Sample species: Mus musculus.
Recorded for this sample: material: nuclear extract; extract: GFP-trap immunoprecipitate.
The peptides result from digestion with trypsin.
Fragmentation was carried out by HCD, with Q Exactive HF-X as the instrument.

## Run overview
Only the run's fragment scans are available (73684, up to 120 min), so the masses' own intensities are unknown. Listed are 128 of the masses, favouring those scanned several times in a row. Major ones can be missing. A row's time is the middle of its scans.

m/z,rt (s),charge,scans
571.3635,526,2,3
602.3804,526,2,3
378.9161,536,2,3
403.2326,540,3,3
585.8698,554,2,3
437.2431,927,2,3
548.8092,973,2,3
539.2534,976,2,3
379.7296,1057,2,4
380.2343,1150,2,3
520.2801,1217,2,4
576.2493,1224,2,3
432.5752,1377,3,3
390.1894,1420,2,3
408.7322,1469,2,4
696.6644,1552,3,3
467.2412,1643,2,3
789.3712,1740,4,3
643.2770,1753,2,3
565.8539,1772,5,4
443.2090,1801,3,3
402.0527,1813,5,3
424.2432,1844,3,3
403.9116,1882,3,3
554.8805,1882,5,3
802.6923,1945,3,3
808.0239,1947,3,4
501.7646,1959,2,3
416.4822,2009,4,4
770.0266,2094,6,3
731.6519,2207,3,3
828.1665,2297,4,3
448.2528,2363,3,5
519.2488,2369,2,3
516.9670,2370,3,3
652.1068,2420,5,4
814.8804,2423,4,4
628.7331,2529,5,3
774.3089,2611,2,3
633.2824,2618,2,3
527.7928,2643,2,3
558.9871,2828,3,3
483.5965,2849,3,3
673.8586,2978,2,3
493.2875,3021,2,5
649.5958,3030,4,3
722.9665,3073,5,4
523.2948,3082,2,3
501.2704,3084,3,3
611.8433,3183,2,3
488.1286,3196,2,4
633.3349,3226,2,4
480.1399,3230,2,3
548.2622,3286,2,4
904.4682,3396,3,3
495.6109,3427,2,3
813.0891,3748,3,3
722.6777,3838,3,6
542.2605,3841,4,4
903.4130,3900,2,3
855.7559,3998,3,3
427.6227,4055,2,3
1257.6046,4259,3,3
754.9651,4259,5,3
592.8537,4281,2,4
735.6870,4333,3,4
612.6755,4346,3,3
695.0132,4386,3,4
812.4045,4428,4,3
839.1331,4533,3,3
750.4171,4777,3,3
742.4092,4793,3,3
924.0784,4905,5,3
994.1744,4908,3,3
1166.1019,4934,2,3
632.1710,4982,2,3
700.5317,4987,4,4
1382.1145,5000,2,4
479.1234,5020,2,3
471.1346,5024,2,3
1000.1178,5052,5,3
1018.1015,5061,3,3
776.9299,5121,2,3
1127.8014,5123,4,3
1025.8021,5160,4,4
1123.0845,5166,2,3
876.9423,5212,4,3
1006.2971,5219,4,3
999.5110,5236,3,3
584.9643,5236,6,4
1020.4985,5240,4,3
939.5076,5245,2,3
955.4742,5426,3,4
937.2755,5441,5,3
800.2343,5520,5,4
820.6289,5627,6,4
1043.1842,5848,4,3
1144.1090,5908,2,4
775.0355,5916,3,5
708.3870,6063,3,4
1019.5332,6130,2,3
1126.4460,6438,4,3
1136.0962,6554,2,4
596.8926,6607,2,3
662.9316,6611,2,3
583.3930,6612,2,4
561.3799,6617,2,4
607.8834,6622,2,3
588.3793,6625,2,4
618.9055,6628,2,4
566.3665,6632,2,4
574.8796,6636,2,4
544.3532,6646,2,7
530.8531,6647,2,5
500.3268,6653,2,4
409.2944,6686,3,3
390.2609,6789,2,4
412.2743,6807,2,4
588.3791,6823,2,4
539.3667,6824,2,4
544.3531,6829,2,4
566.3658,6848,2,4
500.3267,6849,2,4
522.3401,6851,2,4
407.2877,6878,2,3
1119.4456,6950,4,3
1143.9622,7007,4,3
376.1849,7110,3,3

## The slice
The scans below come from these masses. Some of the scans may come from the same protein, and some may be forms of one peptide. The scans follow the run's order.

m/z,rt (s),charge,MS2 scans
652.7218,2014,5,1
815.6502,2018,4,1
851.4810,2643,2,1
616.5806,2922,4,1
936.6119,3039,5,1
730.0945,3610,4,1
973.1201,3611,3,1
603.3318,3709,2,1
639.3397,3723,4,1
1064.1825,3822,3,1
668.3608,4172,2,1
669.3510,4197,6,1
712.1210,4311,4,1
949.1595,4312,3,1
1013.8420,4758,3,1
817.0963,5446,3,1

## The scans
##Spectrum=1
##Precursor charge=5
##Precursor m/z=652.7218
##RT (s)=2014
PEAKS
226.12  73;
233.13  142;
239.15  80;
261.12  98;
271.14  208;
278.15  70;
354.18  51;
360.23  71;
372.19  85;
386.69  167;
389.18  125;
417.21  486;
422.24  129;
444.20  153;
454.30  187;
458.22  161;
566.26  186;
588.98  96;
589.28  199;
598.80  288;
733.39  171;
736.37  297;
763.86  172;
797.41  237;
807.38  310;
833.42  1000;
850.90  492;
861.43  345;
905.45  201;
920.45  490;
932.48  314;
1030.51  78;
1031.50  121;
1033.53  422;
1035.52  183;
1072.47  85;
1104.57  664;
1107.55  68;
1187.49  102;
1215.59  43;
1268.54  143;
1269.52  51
Proposed peptide: AATSEPHPRPEHPKESSLPYQSPGLSNSMK (0.60)
Ion assignments: {"b3-H2O": 226.12, "y2": 278.15, "internal-GLSN": 372.19, "internal-PYQ": 389.18, "y8²⁺": 417.21, "y5": 566.26, "y7": 736.37, "y8": 833.42, "y9": 920.45}

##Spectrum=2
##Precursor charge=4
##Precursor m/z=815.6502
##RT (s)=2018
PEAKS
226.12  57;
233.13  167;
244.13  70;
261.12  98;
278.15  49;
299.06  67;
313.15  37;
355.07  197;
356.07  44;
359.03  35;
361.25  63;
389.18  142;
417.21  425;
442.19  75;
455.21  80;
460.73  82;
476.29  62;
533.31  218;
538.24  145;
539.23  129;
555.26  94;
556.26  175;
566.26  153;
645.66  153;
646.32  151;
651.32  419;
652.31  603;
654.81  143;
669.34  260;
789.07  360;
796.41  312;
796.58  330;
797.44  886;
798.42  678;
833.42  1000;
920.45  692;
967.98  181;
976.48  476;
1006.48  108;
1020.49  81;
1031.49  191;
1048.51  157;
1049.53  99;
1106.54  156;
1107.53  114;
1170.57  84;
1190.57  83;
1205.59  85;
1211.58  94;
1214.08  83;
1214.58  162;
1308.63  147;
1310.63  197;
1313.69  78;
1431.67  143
Proposed peptide: AATSEPHPRPEHPKESSLPYQSPGLSNSMK (0.90)
Ion assignments: {"b3-H2O": 226.12, "b3": 244.13, "y2-NH3": 261.12, "y2": 278.15, "b4-H2O": 313.15, "internal-PYQ": 389.18, "y8²⁺": 417.21, "b5-H2O": 442.19, "y9²⁺": 460.73, "y5": 566.26, "b18³⁺": 651.32, "y12²⁺": 654.81, "y8": 833.42, "y9": 920.45, "b18-NH3²⁺": 967.98, "b18²⁺": 976.48, "y10-NH3": 1031.49, "y10": 1048.51, "b20²⁺": 1106.54, "b21²⁺": 1170.57, "b22-NH3²⁺": 1205.59, "y11": 1211.58, "b22²⁺": 1214.08, "b22²⁺ iso1": 1214.58, "y12": 1308.63, "b12": 1310.63}

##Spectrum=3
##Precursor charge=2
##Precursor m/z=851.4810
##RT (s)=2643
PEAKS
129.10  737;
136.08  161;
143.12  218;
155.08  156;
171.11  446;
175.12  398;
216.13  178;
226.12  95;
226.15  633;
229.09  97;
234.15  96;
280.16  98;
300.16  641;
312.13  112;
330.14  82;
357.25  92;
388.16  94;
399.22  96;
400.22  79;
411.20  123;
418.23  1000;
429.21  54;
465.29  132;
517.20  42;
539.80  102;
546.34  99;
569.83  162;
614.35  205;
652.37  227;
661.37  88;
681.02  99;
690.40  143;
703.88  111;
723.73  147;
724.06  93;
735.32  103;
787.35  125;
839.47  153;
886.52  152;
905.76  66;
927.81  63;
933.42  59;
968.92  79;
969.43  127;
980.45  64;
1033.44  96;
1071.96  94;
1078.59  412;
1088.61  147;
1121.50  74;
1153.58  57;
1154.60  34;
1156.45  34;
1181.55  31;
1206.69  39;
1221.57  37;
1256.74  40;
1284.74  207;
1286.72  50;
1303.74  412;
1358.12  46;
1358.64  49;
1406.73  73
Proposed peptide: GLEVPKPAAPQPVPSSK (0.99)
Ion assignments: {"y1-H2O": 129.10, "a2": 143.12, "b2": 171.11, "y2-H2O": 216.13, "internal-PQ": 226.12, "internal-PK": 226.15, "y2": 234.15, "b3": 300.16, "b4": 399.22, "y4-H2O": 400.22, "y4": 418.23, "internal-PKPAA": 465.29, "y11²⁺": 539.80, "y6": 614.35, "y13²⁺": 652.37, "y8": 839.47, "y11": 1078.59, "b11": 1088.61, "y12": 1206.69, "a13": 1256.74, "b13": 1284.74, "y13-NH3": 1286.72, "y13": 1303.74}

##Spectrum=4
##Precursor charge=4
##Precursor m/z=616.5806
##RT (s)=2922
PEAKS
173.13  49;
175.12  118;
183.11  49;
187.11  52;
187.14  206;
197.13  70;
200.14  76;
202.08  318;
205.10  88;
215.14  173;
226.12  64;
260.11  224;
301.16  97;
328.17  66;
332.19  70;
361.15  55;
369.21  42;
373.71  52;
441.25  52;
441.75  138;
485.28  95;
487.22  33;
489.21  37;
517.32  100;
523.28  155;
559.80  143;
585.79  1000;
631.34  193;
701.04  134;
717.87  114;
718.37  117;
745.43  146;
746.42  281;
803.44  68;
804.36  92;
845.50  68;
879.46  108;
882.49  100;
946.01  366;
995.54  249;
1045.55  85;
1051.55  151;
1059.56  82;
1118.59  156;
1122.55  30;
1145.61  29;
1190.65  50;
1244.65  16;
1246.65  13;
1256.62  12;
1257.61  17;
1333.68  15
Proposed peptide: LTMQVSSLQREPFTVTQGKGQK (0.90)
Ion assignments: {"a2": 187.14, "b2-H2O": 197.13, "b2": 215.14, "b3-H2O": 328.17, "y3": 332.19, "internal-TMQ": 361.15, "y7²⁺": 373.71, "internal-SLQR": 485.28, "y7": 746.42, "y17²⁺": 946.01, "y18²⁺": 995.54, "y19²⁺": 1059.56, "y11": 1190.65, "b11-NH3": 1256.62}

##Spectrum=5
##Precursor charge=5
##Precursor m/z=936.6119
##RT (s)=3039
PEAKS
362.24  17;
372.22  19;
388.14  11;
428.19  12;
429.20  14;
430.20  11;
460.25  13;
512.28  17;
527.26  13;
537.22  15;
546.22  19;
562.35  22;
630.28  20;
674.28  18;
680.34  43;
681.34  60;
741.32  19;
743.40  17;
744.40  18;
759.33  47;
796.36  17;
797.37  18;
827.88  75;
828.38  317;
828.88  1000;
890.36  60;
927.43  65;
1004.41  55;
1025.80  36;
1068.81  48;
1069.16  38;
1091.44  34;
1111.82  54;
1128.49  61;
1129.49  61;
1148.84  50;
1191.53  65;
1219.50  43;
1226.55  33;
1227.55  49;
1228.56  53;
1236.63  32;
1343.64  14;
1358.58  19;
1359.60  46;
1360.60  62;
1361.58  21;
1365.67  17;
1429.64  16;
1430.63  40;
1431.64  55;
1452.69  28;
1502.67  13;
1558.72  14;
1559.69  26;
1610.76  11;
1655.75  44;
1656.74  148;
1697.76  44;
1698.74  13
Proposed peptide: no confident match

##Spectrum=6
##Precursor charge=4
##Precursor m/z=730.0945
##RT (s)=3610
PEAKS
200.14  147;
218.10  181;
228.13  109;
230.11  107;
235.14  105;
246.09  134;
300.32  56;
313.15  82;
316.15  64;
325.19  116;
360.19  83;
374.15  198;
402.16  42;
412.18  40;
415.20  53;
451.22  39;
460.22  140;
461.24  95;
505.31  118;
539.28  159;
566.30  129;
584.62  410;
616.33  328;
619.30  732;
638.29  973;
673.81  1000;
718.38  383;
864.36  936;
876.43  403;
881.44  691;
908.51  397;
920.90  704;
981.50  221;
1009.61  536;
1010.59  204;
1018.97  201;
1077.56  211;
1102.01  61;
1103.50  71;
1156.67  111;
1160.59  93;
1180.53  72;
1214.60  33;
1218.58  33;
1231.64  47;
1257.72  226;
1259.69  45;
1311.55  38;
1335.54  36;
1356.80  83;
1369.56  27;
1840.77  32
Proposed peptide: TQYHMGYFRDSPDELPVYVGTNEAK (0.90)
Ion assignments: {"y2-H2O": 200.14, "b2": 230.11, "internal-PVY": 360.19, "internal-GTNE": 402.16, "y4": 461.24, "y10²⁺": 539.28, "y6": 619.30, "y7": 718.38, "b14²⁺": 864.36, "y8": 881.44, "b15²⁺": 920.90, "b17²⁺": 1018.97, "y10": 1077.56, "b11-NH3": 1369.56}

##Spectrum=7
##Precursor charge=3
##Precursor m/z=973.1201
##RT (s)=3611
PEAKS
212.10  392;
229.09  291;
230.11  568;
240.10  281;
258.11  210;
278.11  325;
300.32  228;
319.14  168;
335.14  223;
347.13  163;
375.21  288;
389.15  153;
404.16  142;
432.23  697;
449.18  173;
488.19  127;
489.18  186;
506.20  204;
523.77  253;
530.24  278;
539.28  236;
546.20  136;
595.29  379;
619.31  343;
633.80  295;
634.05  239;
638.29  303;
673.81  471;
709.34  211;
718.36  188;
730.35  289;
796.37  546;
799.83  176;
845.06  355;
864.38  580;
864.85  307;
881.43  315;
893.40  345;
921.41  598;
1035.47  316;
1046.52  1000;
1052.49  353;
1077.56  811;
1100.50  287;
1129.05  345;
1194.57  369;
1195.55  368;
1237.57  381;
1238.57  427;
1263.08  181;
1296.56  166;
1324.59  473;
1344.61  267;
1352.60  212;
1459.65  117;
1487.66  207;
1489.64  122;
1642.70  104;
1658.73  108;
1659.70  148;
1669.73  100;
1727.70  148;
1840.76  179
Same neutral mass as scan 6, in a different charge state and at about the same time. The peaks in common include scan 6's b2, y6, y7, y8, y10 and y10²⁺.
Proposed peptide: TQYHMGYFRDSPDELPVYVGTNEAK (0.90)
Ion assignments: {"b2-H2O": 212.10, "b2": 230.11, "b8-NH3²⁺": 506.20, "b4": 530.24, "y10²⁺": 539.28, "y6": 619.31, "y13-NH3²⁺": 709.34, "y7": 718.36, "b13²⁺": 799.83, "y8": 881.43, "y10": 1077.56, "b18²⁺": 1100.50, "y20²⁺": 1129.05, "y21²⁺": 1194.57, "y22²⁺": 1263.08, "y23²⁺": 1344.61, "b14": 1727.70, "b15": 1840.76}

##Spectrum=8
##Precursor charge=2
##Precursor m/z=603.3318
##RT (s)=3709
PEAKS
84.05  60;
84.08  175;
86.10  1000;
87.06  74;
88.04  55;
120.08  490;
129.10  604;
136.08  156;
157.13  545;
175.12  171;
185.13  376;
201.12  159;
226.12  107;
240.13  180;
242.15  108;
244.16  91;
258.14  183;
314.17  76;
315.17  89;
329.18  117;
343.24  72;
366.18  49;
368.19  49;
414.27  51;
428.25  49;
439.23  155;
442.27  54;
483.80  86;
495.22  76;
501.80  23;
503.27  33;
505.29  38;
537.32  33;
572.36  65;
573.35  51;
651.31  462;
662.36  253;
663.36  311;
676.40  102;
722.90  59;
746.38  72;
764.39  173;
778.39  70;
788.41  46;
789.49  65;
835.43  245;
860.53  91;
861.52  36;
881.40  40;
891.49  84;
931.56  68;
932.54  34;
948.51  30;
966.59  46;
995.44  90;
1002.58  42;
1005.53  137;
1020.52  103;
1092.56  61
Proposed peptide: LSGLALPDYTR (0.99)
Ion assignments: {"imm. L/I": 86.10, "imm. D": 88.04, "imm. Y": 136.08, "y1": 175.12, "b2": 201.12, "b3-H2O": 240.13, "internal-GLA": 242.15, "b3": 258.14, "internal-SGLA": 329.18, "a5": 414.27, "y3": 439.23, "b5": 442.27, "y9²⁺": 503.27, "y5": 651.31, "y6-H2O": 746.38, "y6": 764.39, "y7": 835.43, "y8": 948.51, "y9": 1005.53, "y10": 1092.56}

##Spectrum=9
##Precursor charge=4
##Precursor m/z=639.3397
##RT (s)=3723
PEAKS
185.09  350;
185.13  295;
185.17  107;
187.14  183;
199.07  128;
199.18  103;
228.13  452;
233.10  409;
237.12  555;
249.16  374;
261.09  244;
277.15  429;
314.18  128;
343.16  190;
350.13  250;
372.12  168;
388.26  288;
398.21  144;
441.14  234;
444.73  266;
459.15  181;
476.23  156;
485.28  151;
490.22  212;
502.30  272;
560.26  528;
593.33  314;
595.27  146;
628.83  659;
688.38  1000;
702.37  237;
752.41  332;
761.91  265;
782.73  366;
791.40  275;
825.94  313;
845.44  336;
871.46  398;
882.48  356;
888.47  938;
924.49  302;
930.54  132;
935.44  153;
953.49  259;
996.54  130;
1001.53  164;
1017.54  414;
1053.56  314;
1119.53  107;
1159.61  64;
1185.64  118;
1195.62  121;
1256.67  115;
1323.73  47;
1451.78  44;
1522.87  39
Proposed peptide: ALTYNDLIQAQKEISAHNQQLR (0.99)
Ion assignments: {"b2": 185.13, "y6²⁺": 398.21, "y13²⁺": 761.91, "b7": 791.40, "y14²⁺": 825.94, "b16-H2O²⁺": 871.46, "y15²⁺": 882.48, "y8": 953.49, "y17²⁺": 996.54, "y18²⁺": 1053.56, "y10": 1195.62, "y12": 1451.78}
Likely also present: EMESIWNLQK, charge 2, m/z 639.31; its peaks: b2 261.09, y3 388.26, y4 502.30, y5 688.38, y8 1017.54

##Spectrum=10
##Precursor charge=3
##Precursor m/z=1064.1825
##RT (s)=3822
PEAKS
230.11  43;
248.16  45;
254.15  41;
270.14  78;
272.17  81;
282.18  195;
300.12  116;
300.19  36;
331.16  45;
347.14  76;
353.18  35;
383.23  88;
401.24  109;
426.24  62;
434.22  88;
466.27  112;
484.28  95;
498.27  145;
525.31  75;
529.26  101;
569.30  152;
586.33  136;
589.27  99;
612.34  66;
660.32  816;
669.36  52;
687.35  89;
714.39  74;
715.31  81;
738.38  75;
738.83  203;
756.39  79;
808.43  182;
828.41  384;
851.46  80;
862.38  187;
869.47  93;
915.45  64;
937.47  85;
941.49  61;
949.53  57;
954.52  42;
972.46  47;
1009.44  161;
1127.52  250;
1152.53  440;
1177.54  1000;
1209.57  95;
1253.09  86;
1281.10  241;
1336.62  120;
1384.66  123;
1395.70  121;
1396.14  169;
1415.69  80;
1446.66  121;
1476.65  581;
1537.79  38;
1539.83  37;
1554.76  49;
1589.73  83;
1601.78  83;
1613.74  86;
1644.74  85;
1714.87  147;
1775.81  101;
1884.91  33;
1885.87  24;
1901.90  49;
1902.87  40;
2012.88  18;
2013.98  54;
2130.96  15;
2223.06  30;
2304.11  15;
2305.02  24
Proposed peptide: LSVTTQGSLPDTSKGELPSDPAFSDPESEAK (0.90)
Ion assignments: {"internal-TQ": 230.11, "b3-H2O": 282.18, "internal-PSD": 300.12, "b3": 300.19, "internal-TTQ": 331.16, "b4-H2O": 383.23, "b4": 401.24, "y4": 434.22, "b5-H2O": 484.28, "internal-PDTSK": 529.26, "y11²⁺": 589.27, "b6-H2O": 612.34, "y6": 660.32, "b7-H2O": 669.36, "b7": 687.35, "y14²⁺": 738.83, "b8-H2O": 756.39, "y8": 862.38, "b9-H2O": 869.47, "y9": 1009.44, "y22²⁺": 1152.53, "y11": 1177.54, "y25²⁺": 1281.10, "y26-NH3²⁺": 1336.62, "y14": 1476.65, "y15": 1589.73, "b16": 1601.78, "b17": 1714.87, "y17": 1775.81, "y18-H2O": 1885.87, "b20": 2013.98}

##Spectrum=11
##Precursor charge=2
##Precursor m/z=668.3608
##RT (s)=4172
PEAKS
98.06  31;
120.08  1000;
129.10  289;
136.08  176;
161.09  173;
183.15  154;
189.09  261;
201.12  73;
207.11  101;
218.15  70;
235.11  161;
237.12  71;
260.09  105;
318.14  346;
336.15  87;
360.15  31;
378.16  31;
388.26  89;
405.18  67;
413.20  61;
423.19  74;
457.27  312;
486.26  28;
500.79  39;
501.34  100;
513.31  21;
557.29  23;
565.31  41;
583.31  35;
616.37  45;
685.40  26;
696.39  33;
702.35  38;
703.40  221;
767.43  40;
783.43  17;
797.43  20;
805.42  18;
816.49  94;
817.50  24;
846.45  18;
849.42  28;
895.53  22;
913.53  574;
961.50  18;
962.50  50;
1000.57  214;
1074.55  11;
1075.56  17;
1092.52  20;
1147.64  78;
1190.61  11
Proposed peptide: STFSPISDLGLAK (0.99)
Ion assignments: {"imm. F": 120.08, "y1-H2O": 129.10, "a2": 161.09, "b2": 189.09, "y2-NH3": 201.12, "internal-FS-CO": 207.11, "y2": 218.15, "internal-FS": 235.11, "b3-H2O": 318.14, "b3": 336.15, "y4": 388.26, "b4-H2O": 405.18, "internal-PISD": 413.20, "b4": 423.19, "y9²⁺": 457.27, "y10²⁺": 500.79, "y5": 501.34, "internal-PISDLG": 583.31, "y6": 616.37, "y7": 703.40, "y8": 816.49, "y9-H2O": 895.53, "y9": 913.53, "y10": 1000.57, "y11": 1147.64}

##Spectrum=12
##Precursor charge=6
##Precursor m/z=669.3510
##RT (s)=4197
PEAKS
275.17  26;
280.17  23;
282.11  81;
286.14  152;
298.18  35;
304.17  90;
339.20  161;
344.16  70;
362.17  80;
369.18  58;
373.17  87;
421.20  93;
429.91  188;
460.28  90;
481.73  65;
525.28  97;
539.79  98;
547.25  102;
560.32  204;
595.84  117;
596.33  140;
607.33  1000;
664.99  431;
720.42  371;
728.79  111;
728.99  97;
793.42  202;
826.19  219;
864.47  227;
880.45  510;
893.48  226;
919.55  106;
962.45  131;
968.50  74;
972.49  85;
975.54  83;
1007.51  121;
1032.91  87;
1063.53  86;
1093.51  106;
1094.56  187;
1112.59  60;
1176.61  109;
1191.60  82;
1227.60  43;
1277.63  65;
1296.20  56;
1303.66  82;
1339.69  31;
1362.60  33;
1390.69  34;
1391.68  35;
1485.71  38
Proposed peptide: AVDSPLQAGSALSHSPLFSFRPSLEEPAAEAKLPTHPR (0.60)
Ion assignments: {"internal-SPL-H2O": 280.17, "b3": 286.14, "internal-SPL": 298.18, "y5²⁺": 304.17, "internal-PLQ": 339.20, "internal-QAGS": 344.16, "internal-EPAA": 369.18, "b4": 373.17, "y12³⁺": 429.91, "y8²⁺": 460.28, "y10²⁺": 560.32, "y11²⁺": 595.84, "y5": 607.33, "y6": 720.42, "y16-H2O²⁺": 864.47, "y8": 919.55}

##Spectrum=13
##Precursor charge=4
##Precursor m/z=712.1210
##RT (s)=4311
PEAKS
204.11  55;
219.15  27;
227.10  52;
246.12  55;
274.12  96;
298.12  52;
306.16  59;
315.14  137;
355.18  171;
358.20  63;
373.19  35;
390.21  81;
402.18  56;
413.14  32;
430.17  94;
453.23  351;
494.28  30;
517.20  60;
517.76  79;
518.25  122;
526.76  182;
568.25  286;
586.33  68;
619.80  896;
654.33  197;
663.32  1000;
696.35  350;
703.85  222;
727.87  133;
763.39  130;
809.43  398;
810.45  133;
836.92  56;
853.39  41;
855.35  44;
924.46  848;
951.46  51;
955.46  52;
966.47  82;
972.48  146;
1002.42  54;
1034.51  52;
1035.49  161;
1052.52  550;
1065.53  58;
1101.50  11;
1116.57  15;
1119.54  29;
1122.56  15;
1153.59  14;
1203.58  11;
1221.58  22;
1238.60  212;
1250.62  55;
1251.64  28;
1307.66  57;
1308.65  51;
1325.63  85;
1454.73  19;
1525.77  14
Proposed peptide: IANTSVIFVNNFAFGPEVDHQLKER (0.90)
Ion assignments: {"b6": 586.33, "y11²⁺": 654.33, "y12²⁺": 727.87, "y13²⁺": 763.39, "y6": 810.45, "y14²⁺": 836.92, "y18-NH3²⁺": 1065.53, "y9": 1153.59, "y11": 1307.66, "y12": 1454.73, "y13": 1525.77}
Likely also present: VSWQDLKDFMR, charge 2, m/z 712.85; its peaks: y2 306.16, b3 373.19, y3 453.23, y4 568.25, y5 696.35, y6 809.43, y7 924.46, b8 972.48, y8 1052.52, b9 1119.54, y9 1238.60, y10 1325.63

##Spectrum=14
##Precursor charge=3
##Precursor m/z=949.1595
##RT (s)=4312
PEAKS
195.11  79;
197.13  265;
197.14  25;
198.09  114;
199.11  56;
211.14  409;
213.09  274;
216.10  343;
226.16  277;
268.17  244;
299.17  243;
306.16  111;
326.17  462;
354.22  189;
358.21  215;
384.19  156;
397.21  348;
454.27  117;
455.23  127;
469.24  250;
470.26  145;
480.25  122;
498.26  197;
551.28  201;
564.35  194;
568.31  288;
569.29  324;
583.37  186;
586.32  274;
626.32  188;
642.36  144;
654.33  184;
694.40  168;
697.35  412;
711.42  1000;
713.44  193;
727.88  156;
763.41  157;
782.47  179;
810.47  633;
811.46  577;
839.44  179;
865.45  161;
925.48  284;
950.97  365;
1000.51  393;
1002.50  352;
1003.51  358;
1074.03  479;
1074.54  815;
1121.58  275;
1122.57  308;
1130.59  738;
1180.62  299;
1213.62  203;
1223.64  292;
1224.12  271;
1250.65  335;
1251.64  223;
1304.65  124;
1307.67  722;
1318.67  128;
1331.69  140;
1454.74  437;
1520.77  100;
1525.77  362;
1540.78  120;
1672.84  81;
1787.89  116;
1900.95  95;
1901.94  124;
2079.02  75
Same neutral mass as scan 13, at another charge and at about the same time. Recurring here: scan 13's b6, y11, y11²⁺, y12, y12²⁺ and y13.
Proposed peptide: IANTSVIFVNNFAFGPEVDHQLKER (0.99)
Ion assignments: {"b3": 299.17, "internal-PEV": 326.17, "b5-H2O": 469.24, "b6-H2O": 568.31, "b6-NH3": 569.29, "b6": 586.32, "y11²⁺": 654.33, "y12²⁺": 727.88, "y6": 810.47, "y7": 925.48, "y16²⁺": 950.97, "y17²⁺": 1000.51, "y18²⁺": 1074.03, "y19-H2O²⁺": 1121.58, "y19²⁺": 1130.59, "y21²⁺": 1223.64, "y10": 1250.65, "y11": 1307.67, "y12": 1454.74, "b14-H2O": 1520.77, "y13": 1525.77, "y14": 1672.84, "y16": 1900.95, "y16 iso1": 1901.94}

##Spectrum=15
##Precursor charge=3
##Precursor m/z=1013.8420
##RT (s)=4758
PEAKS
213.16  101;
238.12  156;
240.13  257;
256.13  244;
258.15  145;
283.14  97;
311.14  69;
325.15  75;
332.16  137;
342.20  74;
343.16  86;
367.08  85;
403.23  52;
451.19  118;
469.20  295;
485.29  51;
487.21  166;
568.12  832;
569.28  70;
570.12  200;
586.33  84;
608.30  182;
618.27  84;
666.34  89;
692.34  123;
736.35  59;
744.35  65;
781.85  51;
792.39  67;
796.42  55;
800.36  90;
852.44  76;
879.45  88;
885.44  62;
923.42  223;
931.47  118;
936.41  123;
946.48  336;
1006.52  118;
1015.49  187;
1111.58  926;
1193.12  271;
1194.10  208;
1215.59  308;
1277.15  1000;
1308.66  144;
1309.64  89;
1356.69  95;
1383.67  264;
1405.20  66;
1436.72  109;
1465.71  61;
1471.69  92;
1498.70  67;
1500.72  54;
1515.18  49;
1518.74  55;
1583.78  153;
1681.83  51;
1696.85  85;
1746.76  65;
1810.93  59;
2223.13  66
Proposed peptide: SGSPGTPAYPLSDLLFQSYQERELQQK (0.90)
Ion assignments: {"internal-PGT-H2O": 238.12, "internal-PGT": 256.13, "y2-NH3": 258.15, "b4-H2O": 311.14, "internal-PAY": 332.16, "internal-DLL": 342.20, "internal-SPGT": 343.16, "y3": 403.23, "b6-H2O": 469.20, "b6": 487.21, "y12²⁺": 792.39, "b9-H2O": 800.36, "y16²⁺": 1006.52, "y18²⁺": 1111.58, "y19²⁺": 1193.12, "y21²⁺": 1277.15, "y10": 1308.66, "y11": 1436.72, "y12": 1583.78, "y13": 1696.85}

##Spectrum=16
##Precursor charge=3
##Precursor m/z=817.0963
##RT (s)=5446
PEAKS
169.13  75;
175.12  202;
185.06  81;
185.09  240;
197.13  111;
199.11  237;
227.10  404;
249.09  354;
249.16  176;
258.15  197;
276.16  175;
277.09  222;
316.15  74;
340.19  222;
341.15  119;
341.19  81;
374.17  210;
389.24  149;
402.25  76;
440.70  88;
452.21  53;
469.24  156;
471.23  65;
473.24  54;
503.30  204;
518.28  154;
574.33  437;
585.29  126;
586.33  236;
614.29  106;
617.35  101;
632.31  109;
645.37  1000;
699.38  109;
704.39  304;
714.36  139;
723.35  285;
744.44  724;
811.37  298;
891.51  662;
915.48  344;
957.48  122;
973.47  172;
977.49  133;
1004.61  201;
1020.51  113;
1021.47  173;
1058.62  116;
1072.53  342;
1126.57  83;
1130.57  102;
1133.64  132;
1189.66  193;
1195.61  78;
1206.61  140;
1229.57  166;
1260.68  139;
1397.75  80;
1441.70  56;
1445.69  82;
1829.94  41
Proposed peptide: SGTLNLKQDDPFELFVAATNIR (0.98)
Ion assignments: {"y1": 175.12, "b4-H2O": 341.19, "internal-PFE": 374.17, "y3": 402.25, "b5": 473.24, "y4": 503.30, "y5": 574.33, "b11²⁺": 585.29, "b6": 586.33, "y6": 645.37, "b13²⁺": 723.35, "y7": 744.44, "y8": 891.51, "b10": 1072.53, "y10": 1133.64, "b13": 1445.69}

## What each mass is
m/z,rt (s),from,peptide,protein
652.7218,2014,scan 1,AATSEPHPRPEHPKESSLPYQSPGLSNSMK (uncertain),"Dot1l, if the peptide is right"
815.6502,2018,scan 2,AATSEPHPRPEHPKESSLPYQSPGLSNSMK,Dot1l
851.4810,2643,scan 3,GLEVPKPAAPQPVPSSK,Pcgf6
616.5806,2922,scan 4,LTMQVSSLQREPFTVTQGKGQK,Dek
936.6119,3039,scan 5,unknown,-
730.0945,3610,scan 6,TQYHMGYFRDSPDELPVYVGTNEAK,Hpf1
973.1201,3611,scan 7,TQYHMGYFRDSPDELPVYVGTNEAK,Hpf1
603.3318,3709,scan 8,LSGLALPDYTR,Dot1l
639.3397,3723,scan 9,ALTYNDLIQAQKEISAHNQQLR,Dot1l
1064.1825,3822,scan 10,LSVTTQGSLPDTSKGELPSDPAFSDPESEAK,Dot1l
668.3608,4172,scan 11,STFSPISDLGLAK,Dot1l
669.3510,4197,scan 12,AVDSPLQAGSALSHSPLFSFRPSLEEPAAEAKLPTHPR (uncertain),"Dot1l, if the peptide is right"
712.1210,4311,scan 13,IANTSVIFVNNFAFGPEVDHQLKER,Dot1l
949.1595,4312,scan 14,IANTSVIFVNNFAFGPEVDHQLKER,Dot1l
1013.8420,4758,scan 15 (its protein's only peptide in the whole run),SGSPGTPAYPLSDLLFQSYQERELQQK,Ccdc97 (rests on one peptide)
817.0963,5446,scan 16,SGTLNLKQDDPFELFVAATNIR,Nat10

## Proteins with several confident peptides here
- Scans 2, 8, 9, 10, 11, 13 and 14: 6 peptides of Histone-lysine N-methyltransferase, H3 lysine-79 specific (Dot1l, H9LAN6). These scans cover residues 232-256, 556-577, 761-771, 793-822, 1014-1044 and 1244-1256 of its 1736 residues. Scans 1 and 12 may belong here too.